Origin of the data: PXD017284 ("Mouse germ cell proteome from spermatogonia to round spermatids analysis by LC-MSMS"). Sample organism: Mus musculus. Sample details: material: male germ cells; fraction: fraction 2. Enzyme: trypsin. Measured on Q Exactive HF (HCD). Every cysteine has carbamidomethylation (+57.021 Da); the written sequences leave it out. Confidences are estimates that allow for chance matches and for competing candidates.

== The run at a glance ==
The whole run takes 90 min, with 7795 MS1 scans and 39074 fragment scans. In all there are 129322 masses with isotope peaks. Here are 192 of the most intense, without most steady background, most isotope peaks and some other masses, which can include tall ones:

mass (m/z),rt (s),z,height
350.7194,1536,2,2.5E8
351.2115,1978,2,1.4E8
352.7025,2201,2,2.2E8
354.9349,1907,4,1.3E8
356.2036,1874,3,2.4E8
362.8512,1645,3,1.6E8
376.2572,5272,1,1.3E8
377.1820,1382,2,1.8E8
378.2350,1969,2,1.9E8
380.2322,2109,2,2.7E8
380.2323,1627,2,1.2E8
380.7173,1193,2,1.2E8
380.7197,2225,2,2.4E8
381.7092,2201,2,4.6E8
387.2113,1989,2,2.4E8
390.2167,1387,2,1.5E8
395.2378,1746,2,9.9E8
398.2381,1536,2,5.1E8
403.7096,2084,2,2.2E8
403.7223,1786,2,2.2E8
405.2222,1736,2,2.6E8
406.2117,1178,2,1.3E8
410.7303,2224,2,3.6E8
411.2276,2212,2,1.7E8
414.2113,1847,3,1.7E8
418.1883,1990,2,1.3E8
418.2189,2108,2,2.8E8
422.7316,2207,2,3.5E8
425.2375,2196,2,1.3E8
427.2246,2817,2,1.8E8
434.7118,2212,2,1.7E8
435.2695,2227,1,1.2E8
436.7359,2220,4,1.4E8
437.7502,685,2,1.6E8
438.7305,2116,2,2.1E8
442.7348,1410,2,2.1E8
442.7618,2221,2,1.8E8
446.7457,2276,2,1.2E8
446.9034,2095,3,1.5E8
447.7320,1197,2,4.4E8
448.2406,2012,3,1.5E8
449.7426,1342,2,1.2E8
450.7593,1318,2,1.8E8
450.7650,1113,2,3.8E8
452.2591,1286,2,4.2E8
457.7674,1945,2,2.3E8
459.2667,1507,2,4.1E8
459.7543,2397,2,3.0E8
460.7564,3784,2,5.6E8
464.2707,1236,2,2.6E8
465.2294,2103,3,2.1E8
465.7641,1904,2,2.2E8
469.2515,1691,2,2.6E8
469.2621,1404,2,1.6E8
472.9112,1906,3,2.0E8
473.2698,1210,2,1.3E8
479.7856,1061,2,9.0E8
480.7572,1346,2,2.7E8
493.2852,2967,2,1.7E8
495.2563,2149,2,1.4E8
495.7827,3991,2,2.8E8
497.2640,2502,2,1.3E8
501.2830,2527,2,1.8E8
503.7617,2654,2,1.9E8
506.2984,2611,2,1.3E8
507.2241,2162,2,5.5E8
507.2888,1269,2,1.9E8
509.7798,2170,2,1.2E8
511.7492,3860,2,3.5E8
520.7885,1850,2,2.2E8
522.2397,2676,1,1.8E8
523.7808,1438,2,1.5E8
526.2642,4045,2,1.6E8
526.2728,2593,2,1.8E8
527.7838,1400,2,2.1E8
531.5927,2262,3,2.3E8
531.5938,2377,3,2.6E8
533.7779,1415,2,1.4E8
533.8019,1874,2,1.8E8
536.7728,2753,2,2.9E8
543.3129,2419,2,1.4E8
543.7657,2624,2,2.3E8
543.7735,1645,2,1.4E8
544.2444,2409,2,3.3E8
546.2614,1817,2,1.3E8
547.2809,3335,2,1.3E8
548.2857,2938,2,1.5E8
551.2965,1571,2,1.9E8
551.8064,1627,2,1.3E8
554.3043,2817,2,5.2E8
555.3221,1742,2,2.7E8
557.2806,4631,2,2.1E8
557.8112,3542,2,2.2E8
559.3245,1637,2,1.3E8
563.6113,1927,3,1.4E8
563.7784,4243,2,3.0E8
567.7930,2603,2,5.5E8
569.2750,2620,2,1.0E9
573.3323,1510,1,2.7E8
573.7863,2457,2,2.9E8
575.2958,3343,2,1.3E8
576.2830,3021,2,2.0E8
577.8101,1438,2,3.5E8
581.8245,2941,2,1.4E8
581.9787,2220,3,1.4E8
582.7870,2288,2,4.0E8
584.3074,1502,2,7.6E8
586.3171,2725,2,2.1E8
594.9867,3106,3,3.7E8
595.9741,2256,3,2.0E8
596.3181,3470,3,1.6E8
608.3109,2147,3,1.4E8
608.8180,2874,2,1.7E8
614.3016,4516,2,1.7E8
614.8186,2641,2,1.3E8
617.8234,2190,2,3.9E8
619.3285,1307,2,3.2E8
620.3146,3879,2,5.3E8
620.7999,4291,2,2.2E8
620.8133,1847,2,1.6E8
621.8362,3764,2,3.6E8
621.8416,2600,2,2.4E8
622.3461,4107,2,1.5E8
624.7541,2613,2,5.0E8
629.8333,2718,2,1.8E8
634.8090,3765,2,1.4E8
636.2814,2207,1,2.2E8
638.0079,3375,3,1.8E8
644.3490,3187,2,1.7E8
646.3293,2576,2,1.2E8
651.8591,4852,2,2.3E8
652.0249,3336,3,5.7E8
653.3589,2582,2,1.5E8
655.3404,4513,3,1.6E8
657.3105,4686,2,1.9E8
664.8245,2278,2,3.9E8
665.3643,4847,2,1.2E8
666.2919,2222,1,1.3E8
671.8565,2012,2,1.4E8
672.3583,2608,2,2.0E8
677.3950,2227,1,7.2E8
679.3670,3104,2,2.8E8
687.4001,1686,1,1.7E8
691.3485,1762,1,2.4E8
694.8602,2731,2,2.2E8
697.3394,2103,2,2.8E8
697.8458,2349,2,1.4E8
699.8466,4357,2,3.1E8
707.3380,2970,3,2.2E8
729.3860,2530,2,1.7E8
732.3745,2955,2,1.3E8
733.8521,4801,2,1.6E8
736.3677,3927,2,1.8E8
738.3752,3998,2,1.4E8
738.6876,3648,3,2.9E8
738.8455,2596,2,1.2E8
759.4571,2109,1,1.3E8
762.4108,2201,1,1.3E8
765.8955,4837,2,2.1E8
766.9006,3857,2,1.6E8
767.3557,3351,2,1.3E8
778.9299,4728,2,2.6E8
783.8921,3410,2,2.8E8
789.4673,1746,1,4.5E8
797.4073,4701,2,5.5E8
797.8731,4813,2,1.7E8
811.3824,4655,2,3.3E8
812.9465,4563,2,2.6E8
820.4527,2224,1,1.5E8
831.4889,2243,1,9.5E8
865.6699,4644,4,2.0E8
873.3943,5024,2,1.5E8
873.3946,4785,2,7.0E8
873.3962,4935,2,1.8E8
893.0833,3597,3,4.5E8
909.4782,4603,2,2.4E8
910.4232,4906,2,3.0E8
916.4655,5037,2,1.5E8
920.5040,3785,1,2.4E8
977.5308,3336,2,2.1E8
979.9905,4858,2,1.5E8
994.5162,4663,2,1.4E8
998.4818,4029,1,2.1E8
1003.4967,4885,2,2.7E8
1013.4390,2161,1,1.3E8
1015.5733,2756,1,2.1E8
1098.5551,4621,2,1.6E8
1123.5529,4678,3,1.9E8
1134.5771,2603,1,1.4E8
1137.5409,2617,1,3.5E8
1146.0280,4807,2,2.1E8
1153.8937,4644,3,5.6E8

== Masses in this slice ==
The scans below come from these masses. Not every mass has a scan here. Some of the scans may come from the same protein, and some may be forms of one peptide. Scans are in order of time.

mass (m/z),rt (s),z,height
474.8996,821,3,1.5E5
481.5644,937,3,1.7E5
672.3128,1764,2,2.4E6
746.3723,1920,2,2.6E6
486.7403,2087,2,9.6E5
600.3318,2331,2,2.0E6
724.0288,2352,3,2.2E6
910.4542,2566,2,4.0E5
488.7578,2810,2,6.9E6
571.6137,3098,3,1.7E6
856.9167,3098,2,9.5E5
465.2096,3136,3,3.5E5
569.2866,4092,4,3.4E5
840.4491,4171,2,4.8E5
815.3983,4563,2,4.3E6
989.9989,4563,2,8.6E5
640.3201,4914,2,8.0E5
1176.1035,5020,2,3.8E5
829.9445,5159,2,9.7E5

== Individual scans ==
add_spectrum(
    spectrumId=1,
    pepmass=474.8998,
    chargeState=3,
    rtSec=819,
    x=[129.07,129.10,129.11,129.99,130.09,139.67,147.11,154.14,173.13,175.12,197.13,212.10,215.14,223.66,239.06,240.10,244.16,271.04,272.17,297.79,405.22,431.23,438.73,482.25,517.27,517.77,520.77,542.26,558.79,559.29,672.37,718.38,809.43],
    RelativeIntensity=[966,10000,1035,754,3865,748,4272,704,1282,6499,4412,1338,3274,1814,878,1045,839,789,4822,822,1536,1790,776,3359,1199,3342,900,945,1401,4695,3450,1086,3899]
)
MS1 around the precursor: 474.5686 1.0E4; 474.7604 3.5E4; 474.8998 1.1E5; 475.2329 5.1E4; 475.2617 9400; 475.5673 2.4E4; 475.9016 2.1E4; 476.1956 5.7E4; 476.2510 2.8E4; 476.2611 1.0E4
Suggested sequence: ELM[Oxidation]SHHLQQQR (0.99)
Peak identities:
y_1	175.12
y_4	559.29
y_6	809.43
y_5	672.37
a_2	215.14
y_3	431.23
y_6^2	405.22
y_8^2	517.27
imm(R)	129.11
y_4-NH3	542.26

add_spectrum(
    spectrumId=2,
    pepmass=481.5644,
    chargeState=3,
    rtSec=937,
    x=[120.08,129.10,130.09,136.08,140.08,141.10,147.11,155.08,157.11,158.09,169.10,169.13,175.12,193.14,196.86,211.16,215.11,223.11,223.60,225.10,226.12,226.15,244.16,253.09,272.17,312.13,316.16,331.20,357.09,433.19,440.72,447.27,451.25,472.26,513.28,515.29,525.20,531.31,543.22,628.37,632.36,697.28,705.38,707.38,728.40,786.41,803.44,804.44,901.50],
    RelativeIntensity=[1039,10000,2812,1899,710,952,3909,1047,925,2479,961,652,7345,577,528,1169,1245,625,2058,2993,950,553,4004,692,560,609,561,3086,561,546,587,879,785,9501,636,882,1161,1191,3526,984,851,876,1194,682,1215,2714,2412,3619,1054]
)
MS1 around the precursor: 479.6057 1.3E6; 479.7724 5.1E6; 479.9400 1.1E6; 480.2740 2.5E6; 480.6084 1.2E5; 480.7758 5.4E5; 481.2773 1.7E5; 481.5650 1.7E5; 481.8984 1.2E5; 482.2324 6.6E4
Suggested sequence: HSSSSGPGNTSISPK (0.99)
Peak identities:
y_1-H2O	129.10
y_2	244.16
y_1	147.11
b_6	543.22
y_3	331.20
b_2	225.10
y_1-NH3	130.09
y_8-NH3	786.41
y_8	803.44
y_7-H2O	728.40
y_5	531.31
b_6-H2O	525.20
b_8	697.28
y_6	632.36
b_3	312.13
y_2-H2O	226.15

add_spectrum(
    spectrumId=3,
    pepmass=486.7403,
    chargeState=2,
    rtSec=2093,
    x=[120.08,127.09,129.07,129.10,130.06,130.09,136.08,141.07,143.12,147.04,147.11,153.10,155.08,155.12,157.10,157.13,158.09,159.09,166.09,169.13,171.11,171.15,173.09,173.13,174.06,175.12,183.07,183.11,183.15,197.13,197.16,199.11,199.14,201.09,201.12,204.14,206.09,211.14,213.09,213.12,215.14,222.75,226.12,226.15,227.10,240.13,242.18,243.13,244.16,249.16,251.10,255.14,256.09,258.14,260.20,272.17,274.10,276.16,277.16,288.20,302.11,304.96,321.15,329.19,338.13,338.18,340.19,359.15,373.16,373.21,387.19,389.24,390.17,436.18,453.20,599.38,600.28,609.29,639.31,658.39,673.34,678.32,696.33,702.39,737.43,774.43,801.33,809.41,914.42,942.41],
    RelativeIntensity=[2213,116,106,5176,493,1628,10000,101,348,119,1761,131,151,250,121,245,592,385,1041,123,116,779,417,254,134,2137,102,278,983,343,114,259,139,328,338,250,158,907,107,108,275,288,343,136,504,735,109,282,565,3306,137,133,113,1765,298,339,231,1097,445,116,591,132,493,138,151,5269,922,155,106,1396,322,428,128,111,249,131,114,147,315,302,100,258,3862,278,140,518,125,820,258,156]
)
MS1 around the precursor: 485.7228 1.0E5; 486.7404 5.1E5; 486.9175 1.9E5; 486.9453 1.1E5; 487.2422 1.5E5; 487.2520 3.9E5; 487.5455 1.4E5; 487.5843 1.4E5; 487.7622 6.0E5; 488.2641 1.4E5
Suggested sequence: YLGSVDYR (0.99)
Peak identities:
imm(Y)	136.08
y_2	338.18
y_6	696.33
a_2	249.16
y_1	175.12
int(LGS)	258.14
y_7	809.41
int(LGS-H2O)	240.13
y_1-NH3	158.09
y_2-NH3	321.15
b_2	277.16
int(LG-CO)	143.12
y_5	639.31
y_6-H2O	678.32
y_3	453.20
int(GSVD)	359.15
int(LG)	171.11
y_3-NH3	436.18

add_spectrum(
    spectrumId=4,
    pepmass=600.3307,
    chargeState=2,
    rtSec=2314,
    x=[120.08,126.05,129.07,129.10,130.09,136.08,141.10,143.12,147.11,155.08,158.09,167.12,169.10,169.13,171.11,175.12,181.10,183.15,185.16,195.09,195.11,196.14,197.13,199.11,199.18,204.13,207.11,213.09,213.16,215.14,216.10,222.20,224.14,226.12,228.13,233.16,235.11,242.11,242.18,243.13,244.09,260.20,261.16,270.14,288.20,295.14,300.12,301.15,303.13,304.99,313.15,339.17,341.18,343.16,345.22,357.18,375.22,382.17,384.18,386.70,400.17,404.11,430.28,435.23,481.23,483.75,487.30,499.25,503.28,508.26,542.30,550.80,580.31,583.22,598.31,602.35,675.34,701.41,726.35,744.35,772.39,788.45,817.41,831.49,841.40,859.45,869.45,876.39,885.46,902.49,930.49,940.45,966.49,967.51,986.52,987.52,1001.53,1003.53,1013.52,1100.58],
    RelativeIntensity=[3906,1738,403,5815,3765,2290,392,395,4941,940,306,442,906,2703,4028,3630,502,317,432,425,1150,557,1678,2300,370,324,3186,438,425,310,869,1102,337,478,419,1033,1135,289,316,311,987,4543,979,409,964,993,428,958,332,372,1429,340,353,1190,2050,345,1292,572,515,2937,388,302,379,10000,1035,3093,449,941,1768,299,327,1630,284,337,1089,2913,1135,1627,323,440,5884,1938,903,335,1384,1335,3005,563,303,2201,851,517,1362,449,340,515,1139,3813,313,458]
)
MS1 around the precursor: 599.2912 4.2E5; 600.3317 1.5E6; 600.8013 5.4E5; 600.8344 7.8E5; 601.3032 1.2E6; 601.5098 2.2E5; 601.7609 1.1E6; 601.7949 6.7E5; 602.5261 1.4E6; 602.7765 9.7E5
Suggested sequence: VPTNSVVQDIK (0.99)
Peak identities:
y_1-H2O	129.10
y_1	147.11
y_2	260.20
y_9	1003.53
y_1-NH3	130.09
y_5	602.35
a_2	169.13
y_8	902.49
y_7	788.45
y_4	503.28
b_2	197.13
y_10^2	550.80
y_6	701.41
int(PTN)	313.15
y_3	375.22
int(VQD)	343.16
b_6	598.31
b_5-H2O	481.23
int(PTN-H2O)	295.14
int(NSV)	301.15
b_5	499.25
y_10	1100.58
y_9-NH3	986.52
int(TNS)	303.13
y_2-H2O	242.18
y_8-NH3	885.46
b_6-H2O	580.31
Further peaks fit a co-eluting peptide: SFPPPGSADGLR [z=2] - y_1 175.12, b_2 235.11, y_2 288.20, y_3 345.22, y_7 675.34, y_8 772.39, y_9 869.45, y_10 966.49

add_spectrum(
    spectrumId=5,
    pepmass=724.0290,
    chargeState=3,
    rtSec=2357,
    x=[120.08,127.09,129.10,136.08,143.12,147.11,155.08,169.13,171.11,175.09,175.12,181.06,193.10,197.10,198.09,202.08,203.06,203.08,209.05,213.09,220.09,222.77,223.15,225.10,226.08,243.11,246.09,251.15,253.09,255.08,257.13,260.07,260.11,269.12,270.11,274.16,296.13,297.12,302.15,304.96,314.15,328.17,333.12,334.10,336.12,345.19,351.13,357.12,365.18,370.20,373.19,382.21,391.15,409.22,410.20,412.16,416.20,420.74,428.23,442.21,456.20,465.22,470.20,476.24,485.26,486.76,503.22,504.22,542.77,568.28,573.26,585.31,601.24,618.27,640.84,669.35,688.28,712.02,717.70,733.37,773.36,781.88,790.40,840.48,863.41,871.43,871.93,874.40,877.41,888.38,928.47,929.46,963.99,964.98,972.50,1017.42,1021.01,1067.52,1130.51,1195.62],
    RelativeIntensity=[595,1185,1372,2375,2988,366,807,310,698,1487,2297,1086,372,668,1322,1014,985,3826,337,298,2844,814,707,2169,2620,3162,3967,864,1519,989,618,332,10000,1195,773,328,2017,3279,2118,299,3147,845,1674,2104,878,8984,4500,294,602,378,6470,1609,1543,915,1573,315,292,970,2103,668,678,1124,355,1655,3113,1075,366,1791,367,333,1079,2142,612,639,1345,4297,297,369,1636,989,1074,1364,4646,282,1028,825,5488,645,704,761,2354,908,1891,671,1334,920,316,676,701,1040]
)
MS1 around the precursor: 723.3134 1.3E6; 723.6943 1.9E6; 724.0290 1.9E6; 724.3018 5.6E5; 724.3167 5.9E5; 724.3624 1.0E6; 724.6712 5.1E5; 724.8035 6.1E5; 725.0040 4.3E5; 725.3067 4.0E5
Suggested sequence: QNALYNQGPVDEVRPANQR via the M+1 peak (0.99)
Peak identities:
y_15^2	871.93
y_14^2	790.40
y_12^2	669.35
b_3-NH3	297.12
b_2	243.11
b_3	314.15
y_8^2	485.26
b_2-NH3	226.08
imm(Y)	136.08
y_16^2	928.47
y_1	175.12
b_2-H2O	225.10
y_5	585.31
b_3-H2O	296.13
y_17^2	963.99
p-H2O^3	717.70
int(QGPV)	382.21
b_4-NH3	410.20
y_14-NH3^2	781.88
y_11^2	640.84
y_15-NH3^2	863.41
y_13^2	733.37
y_7^2	420.74
b_4-H2O	409.22
b_10-H2O	1067.52
y_9^2	542.77
y_5-NH3	568.28
y_18^2	1021.01
y_7	840.48

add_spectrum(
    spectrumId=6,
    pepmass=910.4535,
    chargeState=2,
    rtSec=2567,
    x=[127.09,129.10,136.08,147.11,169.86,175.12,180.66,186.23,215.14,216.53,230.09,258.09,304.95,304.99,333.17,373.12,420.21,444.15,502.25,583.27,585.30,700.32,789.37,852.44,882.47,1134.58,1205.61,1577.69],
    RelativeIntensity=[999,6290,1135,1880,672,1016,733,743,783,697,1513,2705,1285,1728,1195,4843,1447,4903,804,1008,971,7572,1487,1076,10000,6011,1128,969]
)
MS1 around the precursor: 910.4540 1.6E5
Suggested sequence: KLPCDAPGQGLVYSGEK via the M+1 peak (0.99)
Peak identities:
y_1-H2O	129.10
y_11	1134.58
int(PCDA)	444.15
int(PCD)	373.12
y_1	147.11
y_15^2	789.37
y_4	420.21
y_3	333.17
imm(Y)	136.08
y_12	1205.61
y_8	852.44
y_5	583.27

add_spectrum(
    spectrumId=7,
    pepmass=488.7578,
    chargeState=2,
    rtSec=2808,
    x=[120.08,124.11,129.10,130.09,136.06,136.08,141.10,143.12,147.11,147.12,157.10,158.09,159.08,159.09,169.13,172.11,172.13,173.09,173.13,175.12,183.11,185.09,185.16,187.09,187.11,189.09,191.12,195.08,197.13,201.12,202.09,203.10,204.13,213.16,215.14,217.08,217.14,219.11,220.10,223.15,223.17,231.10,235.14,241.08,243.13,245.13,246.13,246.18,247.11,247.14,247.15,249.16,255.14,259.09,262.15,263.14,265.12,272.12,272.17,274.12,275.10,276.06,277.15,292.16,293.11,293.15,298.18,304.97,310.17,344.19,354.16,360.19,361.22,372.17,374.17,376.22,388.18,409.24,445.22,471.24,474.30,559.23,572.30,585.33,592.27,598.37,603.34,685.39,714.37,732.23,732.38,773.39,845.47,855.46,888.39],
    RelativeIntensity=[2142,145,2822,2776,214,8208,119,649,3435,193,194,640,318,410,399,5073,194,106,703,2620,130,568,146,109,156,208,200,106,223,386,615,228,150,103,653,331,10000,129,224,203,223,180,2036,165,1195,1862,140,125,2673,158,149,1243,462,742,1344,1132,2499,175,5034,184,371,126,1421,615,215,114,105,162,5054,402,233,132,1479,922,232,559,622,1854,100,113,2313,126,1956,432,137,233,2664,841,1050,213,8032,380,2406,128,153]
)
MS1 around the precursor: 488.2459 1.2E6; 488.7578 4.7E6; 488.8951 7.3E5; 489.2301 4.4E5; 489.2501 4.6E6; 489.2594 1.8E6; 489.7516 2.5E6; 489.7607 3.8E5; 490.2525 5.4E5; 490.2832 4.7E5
Suggested sequence: MLEELVSR (0.99)
Peak identities:
a_2	217.14
y_6	732.38
y_5	603.34
y_1	175.12
y_7	845.47
y_4	474.30
b_2	245.13
y_3	361.22
y_2	262.15
y_6-H2O	714.37
int(LEE)	372.17
y_1-NH3	158.09
y_5-H2O	585.33
y_3-NH3	344.19
int(LEE-H2O)	354.16
b_3	374.17
int(EELV)	471.24

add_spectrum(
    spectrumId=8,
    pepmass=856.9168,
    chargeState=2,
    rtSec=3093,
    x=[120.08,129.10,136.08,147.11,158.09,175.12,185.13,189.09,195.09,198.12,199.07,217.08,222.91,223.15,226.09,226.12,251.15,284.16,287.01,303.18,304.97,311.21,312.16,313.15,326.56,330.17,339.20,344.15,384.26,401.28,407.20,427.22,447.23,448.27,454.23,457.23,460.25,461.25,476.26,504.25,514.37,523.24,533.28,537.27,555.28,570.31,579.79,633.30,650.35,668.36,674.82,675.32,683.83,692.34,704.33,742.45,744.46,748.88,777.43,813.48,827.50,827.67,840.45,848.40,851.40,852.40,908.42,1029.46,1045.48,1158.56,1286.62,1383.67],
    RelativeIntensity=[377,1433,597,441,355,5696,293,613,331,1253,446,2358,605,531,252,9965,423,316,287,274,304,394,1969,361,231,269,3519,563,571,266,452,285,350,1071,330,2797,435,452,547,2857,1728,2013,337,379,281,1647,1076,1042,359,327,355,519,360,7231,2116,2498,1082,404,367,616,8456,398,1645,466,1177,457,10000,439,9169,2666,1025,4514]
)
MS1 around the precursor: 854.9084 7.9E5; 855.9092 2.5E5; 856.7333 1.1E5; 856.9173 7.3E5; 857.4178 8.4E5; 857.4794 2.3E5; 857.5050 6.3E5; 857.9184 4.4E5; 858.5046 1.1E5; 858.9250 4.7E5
Suggested sequence: DTLPQLHGFAEGSGQR (0.99)
Peak identities:
y_9	908.42
int(PQ)	226.12
y_10	1045.48
y_13^2	692.34
y_1	175.12
y_13	1383.67
int(LPQ)	339.20
y_5	504.25
y_11	1158.56
b_2	217.08
y_7	704.33
y_10^2	523.24
b_3-H2O	312.16
int(PQ-CO)	198.12
y_8	851.40
y_11^2	579.79
y_6	633.30
y_12	1286.62
a_2	189.09
int(PQLH)	476.26
int(LH-CO)	223.15
p-NH3^2	848.40
b_2-H2O	199.07
int(LH)	251.15
y_14^2	748.88
b_5-H2O	537.27
imm(F)	120.08
y_13-NH3^2	683.83
b_6-H2O	650.35
y_1-NH3	158.09
y_4	447.23
int(PQLHG)	533.28
int(HG)	195.09
b_6	668.36
b_4	427.22
b_5	555.28
y_2	303.18
b_3	330.17

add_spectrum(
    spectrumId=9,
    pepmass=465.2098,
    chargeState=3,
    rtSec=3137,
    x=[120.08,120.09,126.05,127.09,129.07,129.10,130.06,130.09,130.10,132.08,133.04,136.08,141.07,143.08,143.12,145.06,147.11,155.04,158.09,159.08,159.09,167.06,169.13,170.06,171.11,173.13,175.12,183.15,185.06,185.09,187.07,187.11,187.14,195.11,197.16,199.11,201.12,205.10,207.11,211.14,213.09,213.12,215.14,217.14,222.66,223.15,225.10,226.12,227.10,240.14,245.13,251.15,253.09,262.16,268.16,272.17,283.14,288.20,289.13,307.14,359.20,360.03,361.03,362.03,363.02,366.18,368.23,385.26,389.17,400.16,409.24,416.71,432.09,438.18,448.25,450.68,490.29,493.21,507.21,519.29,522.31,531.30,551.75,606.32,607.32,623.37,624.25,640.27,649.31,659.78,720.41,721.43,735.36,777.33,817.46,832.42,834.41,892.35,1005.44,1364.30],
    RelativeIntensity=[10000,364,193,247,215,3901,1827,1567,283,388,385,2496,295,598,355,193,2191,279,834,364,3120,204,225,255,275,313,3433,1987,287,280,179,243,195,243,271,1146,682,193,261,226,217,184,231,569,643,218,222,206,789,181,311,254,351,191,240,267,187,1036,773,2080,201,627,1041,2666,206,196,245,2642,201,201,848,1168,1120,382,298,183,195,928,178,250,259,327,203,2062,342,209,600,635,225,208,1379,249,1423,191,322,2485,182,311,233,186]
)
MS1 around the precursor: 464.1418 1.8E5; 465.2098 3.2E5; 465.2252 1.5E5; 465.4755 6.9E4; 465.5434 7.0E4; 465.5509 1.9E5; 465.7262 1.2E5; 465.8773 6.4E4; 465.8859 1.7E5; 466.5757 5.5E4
Suggested sequence: GSFPLDHFGECK (0.99)
Peak identities:
imm(F)	120.08
y_1-H2O	129.10
y_1	147.11
y_2	307.14
y_1-NH3	130.09
y_4	493.21
y_2-H2O	289.13
y_5	640.27
imm(C(cam))	133.04
y_7	892.35
y_8	1005.44
y_9^2	551.75
y_6^2	389.17
b_2	145.06
y_6	777.33

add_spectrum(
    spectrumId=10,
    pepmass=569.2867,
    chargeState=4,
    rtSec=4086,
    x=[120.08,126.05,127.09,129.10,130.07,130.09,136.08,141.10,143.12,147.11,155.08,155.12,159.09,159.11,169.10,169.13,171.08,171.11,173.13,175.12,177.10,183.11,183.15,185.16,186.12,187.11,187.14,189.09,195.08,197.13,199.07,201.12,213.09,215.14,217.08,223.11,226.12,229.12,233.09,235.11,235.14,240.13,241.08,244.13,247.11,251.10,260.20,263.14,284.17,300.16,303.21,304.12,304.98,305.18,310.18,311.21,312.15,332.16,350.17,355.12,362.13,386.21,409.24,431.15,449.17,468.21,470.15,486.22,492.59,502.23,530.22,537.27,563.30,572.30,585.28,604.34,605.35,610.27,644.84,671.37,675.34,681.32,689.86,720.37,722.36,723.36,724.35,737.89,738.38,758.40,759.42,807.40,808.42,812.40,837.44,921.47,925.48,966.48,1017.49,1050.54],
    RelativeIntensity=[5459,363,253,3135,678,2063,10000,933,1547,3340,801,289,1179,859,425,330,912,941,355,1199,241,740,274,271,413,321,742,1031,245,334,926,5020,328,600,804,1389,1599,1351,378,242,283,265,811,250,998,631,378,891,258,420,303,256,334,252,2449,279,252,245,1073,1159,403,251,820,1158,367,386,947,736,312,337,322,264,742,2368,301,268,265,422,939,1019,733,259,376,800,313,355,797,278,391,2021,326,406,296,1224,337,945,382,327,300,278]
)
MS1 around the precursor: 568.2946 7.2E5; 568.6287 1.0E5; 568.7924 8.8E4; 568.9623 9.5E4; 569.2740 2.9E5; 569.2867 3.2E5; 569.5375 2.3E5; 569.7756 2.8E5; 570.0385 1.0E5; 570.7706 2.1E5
Suggested sequence: QEDLVNTSVYSILHEQDRK (0.99)
Peak identities:
imm(Y)	136.08
y_1	147.11
y_1-H2O	129.10
y_1-NH3	130.09
y_6	812.40
b_3-H2O	355.12
int(SVY)	350.17
y_10^2	644.84
b_2-NH3	241.08
y_9^2	563.30
b_4	486.22
y_5	675.34
b_4-H2O	468.21
y_7	925.48
y_2	303.21
b_5	585.28
y_12^2	737.89
b_6-H2O	681.32
int(SVY-H2O)	332.16

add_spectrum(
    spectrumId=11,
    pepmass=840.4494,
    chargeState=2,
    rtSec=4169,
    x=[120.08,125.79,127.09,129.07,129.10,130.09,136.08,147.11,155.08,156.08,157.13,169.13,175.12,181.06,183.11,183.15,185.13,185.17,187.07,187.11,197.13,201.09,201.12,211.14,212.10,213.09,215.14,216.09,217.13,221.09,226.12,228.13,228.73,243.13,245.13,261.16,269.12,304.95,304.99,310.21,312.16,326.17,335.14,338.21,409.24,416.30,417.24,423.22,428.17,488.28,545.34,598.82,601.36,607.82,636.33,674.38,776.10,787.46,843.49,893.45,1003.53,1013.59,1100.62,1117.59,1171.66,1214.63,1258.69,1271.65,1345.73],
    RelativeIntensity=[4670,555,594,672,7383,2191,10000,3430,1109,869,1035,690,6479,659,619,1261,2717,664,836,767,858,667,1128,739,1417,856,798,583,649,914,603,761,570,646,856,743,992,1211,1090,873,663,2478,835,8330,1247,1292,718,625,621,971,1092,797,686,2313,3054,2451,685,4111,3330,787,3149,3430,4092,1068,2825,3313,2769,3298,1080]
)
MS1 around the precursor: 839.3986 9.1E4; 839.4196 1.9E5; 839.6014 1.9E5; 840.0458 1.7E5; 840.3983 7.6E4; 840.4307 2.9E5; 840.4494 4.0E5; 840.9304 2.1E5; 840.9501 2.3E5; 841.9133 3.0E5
Suggested sequence: [Gln->pyro-Glu]-QLLAGPNTDLEELRK (0.99)
Peak identities:
b_3	338.21
y_1-H2O	129.10
y_6	787.46
y_1	147.11
y_10	1214.63
y_11	1271.65
y_8	1003.53
y_11^2	636.33
y_5	674.38
y_10^2	607.82
y_1-NH3	130.09
y_3	416.30
b_4	409.24
y_4	545.34
y_9	1117.59
int(GPN)	269.12
a_3	310.21
a_2	197.13
y_10-H2O^2	598.82
int(PNTD)	428.17
int(AGP)	226.12
Further peaks fit a co-eluting peptide: YGNSSASGIEILAIER [z=2] - y_1 175.12, b_2 221.09, b_3 335.14, y_4 488.28, y_5 601.36, y_7 843.49, y_10 1100.62, y_11 1171.66, y_13 1345.73

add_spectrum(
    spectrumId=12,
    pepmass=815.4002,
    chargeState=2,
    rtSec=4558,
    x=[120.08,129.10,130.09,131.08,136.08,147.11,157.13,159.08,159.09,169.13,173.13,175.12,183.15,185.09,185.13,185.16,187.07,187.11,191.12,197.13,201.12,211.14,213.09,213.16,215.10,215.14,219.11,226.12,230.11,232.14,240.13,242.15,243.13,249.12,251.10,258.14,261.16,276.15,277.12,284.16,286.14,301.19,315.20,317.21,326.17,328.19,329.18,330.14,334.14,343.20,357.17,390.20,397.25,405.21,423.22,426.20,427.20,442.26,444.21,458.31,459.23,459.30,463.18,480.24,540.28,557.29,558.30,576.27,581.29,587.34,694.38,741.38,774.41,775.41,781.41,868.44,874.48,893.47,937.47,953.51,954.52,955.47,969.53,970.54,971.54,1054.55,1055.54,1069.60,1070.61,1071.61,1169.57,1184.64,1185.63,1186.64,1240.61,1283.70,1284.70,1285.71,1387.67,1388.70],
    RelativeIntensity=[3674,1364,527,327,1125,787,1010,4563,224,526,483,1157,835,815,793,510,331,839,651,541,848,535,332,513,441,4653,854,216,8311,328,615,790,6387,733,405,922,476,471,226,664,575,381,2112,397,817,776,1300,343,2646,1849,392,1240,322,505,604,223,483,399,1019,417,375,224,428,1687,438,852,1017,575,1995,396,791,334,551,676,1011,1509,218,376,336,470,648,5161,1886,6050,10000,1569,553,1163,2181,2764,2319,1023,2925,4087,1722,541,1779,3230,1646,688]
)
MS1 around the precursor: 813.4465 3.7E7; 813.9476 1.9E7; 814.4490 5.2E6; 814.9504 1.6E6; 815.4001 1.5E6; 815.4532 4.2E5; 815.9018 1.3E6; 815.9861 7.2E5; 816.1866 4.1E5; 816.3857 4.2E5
Suggested sequence: IEFADVSSSLTGFEK (0.99)
Peak identities:
b_2	243.13
y_9	955.47
a_2	215.14
imm(F)	120.08
int(FAD)	334.14
y_11	1169.57
y_5	581.29
y_12	1240.61
y_4	480.24
y_13	1387.67
y_10	1054.55
y_8	868.44
y_1-H2O	129.10
b_3	390.20
y_7	781.41
y_2-H2O	258.14
y_6	694.38
y_1	147.11
y_3	423.22
int(ADV)	286.14
b_5	576.27
y_1-NH3	130.09
y_3-H2O	405.21
y_2	276.15
int(EFAD)	463.18
y_9-H2O	937.47

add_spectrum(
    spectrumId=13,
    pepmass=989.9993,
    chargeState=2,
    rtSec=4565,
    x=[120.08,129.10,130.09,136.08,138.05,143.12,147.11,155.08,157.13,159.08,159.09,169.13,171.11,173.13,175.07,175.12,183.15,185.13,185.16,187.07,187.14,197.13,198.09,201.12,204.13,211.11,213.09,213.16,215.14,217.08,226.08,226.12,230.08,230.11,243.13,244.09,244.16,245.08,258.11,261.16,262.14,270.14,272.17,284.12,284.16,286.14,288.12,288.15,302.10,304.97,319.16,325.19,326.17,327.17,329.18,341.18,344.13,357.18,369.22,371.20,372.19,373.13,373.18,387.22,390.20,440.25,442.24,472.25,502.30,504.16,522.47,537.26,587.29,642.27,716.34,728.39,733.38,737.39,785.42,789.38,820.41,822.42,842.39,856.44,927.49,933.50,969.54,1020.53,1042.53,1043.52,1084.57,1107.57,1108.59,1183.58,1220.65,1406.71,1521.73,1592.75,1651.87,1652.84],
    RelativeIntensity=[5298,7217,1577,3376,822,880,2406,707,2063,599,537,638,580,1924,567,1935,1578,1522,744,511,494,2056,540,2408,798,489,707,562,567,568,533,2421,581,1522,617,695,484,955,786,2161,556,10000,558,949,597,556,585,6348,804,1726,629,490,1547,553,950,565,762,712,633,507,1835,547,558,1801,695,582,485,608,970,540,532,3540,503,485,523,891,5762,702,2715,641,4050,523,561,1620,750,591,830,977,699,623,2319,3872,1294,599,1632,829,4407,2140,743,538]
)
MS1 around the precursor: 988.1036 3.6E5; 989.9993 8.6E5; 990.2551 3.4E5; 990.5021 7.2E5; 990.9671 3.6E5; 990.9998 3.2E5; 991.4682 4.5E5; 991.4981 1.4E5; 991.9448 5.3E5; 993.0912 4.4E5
Suggested sequence: SSLVAN[Deamidated]GELSSLSPVFQDK (0.90)
Peak identities:
b_3-H2O	270.14
y_1-H2O	129.10
b_3	288.15
y_6	733.38
imm(F)	120.08
y_14	1521.73
y_7	820.41
y_10	1107.57
y_4	537.26
int(SL)	201.12
y_1	147.11
y_15	1592.75
int(PV)	197.13
int(SL-CO)	173.13
y_3-H2O	372.19
b_4	387.22
y_11	1220.65
y_1-NH3	130.09
y_9	1020.53
int(VA-CO)	143.12
y_13	1406.71
int(N[Deamidated]GE)	302.10
int(LV-CO)	185.16
int(QD)	244.09
y_3	390.20
int(PV-CO)	169.13
b_4-H2O	369.22
int(EL)	243.13
int(PVFQ)	472.25
int(AN[Deamidated]-CO)	159.08
int(SPV)	284.16
y_8	933.50
b_5-H2O	440.25
int(VA)	171.11
b_2	175.07
int(EL-CO)	215.14
int(LV)	213.16
y_3-NH3	373.18
y_2	262.14
int(AN[Deamidated]GE)	373.13
int(AN[Deamidated])	187.07

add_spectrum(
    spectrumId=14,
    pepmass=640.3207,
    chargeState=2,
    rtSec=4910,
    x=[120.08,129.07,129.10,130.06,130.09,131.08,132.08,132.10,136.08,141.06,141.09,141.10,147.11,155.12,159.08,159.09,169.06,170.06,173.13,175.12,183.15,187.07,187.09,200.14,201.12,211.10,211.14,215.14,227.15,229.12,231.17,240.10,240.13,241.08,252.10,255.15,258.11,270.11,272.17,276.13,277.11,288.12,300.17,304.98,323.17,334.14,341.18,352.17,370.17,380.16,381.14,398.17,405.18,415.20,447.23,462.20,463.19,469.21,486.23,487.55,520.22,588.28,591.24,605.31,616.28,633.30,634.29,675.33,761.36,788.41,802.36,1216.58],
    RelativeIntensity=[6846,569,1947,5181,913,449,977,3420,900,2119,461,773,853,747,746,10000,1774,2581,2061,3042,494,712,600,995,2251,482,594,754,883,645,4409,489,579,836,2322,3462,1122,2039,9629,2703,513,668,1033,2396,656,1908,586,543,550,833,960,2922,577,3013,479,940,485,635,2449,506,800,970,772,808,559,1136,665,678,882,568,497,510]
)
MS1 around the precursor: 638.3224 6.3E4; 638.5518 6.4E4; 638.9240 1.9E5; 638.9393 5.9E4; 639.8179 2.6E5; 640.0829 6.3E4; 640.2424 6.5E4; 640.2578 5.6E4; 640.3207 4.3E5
Suggested sequence: WIDAFQEGTVL via the M+1 peak (0.99)
Peak identities:
imm(W)	159.09
a_2	272.17
imm(F)	120.08
y_2	231.17
y_1	132.10
b_3	415.20
b_4	486.23
int(EGT-H2O)	270.11
int(DAF)	334.14
b_5	633.30
b_2	300.17
int(DAFQ)	462.20
b_6	761.36
a_5	605.31
int(EGT)	288.12
int(FQE)	405.18

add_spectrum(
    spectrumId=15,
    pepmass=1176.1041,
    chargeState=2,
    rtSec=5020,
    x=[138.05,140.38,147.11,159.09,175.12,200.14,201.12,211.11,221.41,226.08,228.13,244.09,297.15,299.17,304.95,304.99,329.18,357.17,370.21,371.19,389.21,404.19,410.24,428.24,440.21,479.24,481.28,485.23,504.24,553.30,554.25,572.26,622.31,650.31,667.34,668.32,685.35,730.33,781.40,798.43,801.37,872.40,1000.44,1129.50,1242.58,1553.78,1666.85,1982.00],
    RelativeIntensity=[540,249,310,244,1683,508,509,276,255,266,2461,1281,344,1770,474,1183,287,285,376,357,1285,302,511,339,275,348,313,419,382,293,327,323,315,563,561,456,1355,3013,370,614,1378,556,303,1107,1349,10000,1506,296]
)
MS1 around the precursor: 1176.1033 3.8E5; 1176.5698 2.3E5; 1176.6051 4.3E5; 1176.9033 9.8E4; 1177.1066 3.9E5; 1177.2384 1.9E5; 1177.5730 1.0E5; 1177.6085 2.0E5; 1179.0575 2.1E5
Suggested sequence: NLAADSLLPTLLEQAAPEDVDR (0.99)
Peak identities:
y_14	1553.78
y_6	730.33
b_2	228.13
b_3	299.17
y_1	175.12
y_15	1666.85
y_7	801.37
b_7	685.35
y_11	1242.58
y_3	389.21
y_10	1129.50
b_8	798.43
b_7-H2O	667.34
y_8	872.40
int(SL)	201.12
a_2	200.14
b_7-NH3	668.32
b_5	485.23
y_4	504.24
b_4	370.21
b_8-NH3	781.40
int(LEQ)	371.19
b_6-H2O	554.25
b_6	572.26
y_18	1982.00
b_2-NH3	211.11

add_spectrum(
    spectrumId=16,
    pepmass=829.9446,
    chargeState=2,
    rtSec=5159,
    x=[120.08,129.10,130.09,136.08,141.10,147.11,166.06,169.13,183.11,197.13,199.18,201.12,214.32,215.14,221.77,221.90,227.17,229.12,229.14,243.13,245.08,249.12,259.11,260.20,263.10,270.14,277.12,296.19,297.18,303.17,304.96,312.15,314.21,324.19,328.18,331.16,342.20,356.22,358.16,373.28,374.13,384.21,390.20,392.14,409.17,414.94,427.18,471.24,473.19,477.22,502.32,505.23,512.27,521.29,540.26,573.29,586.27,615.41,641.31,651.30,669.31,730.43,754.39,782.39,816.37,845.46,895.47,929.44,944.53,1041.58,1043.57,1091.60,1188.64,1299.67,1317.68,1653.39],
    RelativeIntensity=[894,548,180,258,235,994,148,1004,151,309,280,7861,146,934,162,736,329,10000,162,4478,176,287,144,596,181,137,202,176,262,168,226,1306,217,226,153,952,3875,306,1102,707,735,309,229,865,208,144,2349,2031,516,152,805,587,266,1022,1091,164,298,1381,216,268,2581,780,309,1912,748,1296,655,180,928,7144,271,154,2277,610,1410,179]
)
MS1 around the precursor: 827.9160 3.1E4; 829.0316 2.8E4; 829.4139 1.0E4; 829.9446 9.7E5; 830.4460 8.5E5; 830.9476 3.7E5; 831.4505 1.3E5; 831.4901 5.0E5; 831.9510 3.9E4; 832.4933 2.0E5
Suggested sequence: DLIEFPVDDLELLK (0.99)
Peak identities:
b_2	229.12
a_2	201.12
y_9	1041.58
int(IE)	243.13
b_3	342.20
int(PVDDLE)	669.31
int(PVDD)	427.18
y_10	1188.64
b_4	471.24
y_11	1317.68
y_5	615.41
int(PVD)	312.15
y_7	845.46
int(DLE)	358.16
int(PVDDL)	540.26
y_9^2	521.29
int(PV-CO)	169.13
y_1	147.11
int(IE-CO)	215.14
y_8	944.53
imm(F)	120.08
y_4	502.32
y_6	730.43
y_3	373.28
y_11-H2O	1299.67
y_2	260.20
y_1-H2O	129.10
int(DDLE)	473.19
int(LI)	227.17
int(PV)	197.13
int(LIE)	356.22
int(EF-CO)	249.12
int(LI-CO)	199.18
int(IEF)	390.20
b_3-H2O	324.19
a_3	314.21
int(EF)	277.12
y_1-NH3	130.09
int(EF-H2O)	259.11

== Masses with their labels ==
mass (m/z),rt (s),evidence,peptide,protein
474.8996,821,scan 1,ELM[Oxidation]SHHLQQQR,Ncoa3
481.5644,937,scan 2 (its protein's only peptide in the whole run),HSSSSGPGNTSISPK,Chfr (rests on one peptide)
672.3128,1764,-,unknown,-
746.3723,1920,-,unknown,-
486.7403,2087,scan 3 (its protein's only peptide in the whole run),YLGSVDYR,Pacs2 (rests on one peptide)
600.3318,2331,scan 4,VPTNSVVQDIK,Fgd6
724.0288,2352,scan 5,QNALYNQGPVDEVRPANQR via the M+1 peak,Fgd6
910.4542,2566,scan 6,KLPCDAPGQGLVYSGEK via the M+1 peak,Ncoa3
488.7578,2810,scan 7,MLEELVSR,Tbc1d22a
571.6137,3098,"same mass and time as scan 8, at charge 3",DTLPQLHGFAEGSGQR,Dock6
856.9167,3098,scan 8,DTLPQLHGFAEGSGQR,Dock6
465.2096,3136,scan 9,GSFPLDHFGECK,Cox19
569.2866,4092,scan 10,QEDLVNTSVYSILHEQDRK,a variant or close relative of Ncoa3
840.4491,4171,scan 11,[Gln->pyro-Glu]-QLLAGPNTDLEELRK,Tbc1d22a
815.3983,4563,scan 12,IEFADVSSSLTGFEK,Fgd6
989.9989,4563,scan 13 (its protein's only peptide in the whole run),SSLVAN[Deamidated]GELSSLSPVFQDK,Chfr (rests on one peptide)
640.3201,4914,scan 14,WIDAFQEGTVL via the M+1 peak,Fgd6
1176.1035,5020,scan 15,NLAADSLLPTLLEQAAPEDVDR,Dock6
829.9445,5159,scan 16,DLIEFPVDDLELLK,Dock6

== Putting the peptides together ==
- Scans 1, 6 and 10: 3 peptides of Nuclear receptor coactivator 3 (Ncoa3, O09000) or of its close relatives.
- Scans 2 and 13: 2 peptides of E3 ubiquitin-protein ligase CHFR (Chfr, Q810L3). These scans cover residues 202-216 and 219-237 of its 664 residues.
- Scans 4, 5, 12 and 14: 4 peptides of FYVE, RhoGEF and PH domain-containing protein 6 (Fgd6, Q69ZL1). These scans cover residues 58-68, 218-232, 359-377 and 1389-1399 of its 1399 residues.
- Scans 7 and 11: 2 peptides of TBC1 domain family member 22A (Tbc1d22a, Q8R5A6). These scans cover residues 202-216 and 390-397 of its 516 residues.
- Scans 8, 15 and 16: 3 peptides of Dedicator of cytokinesis protein 6 (Dock6, Q8VDR9). These scans cover residues 74-87, 196-217 and 1207-1222 of its 2080 residues.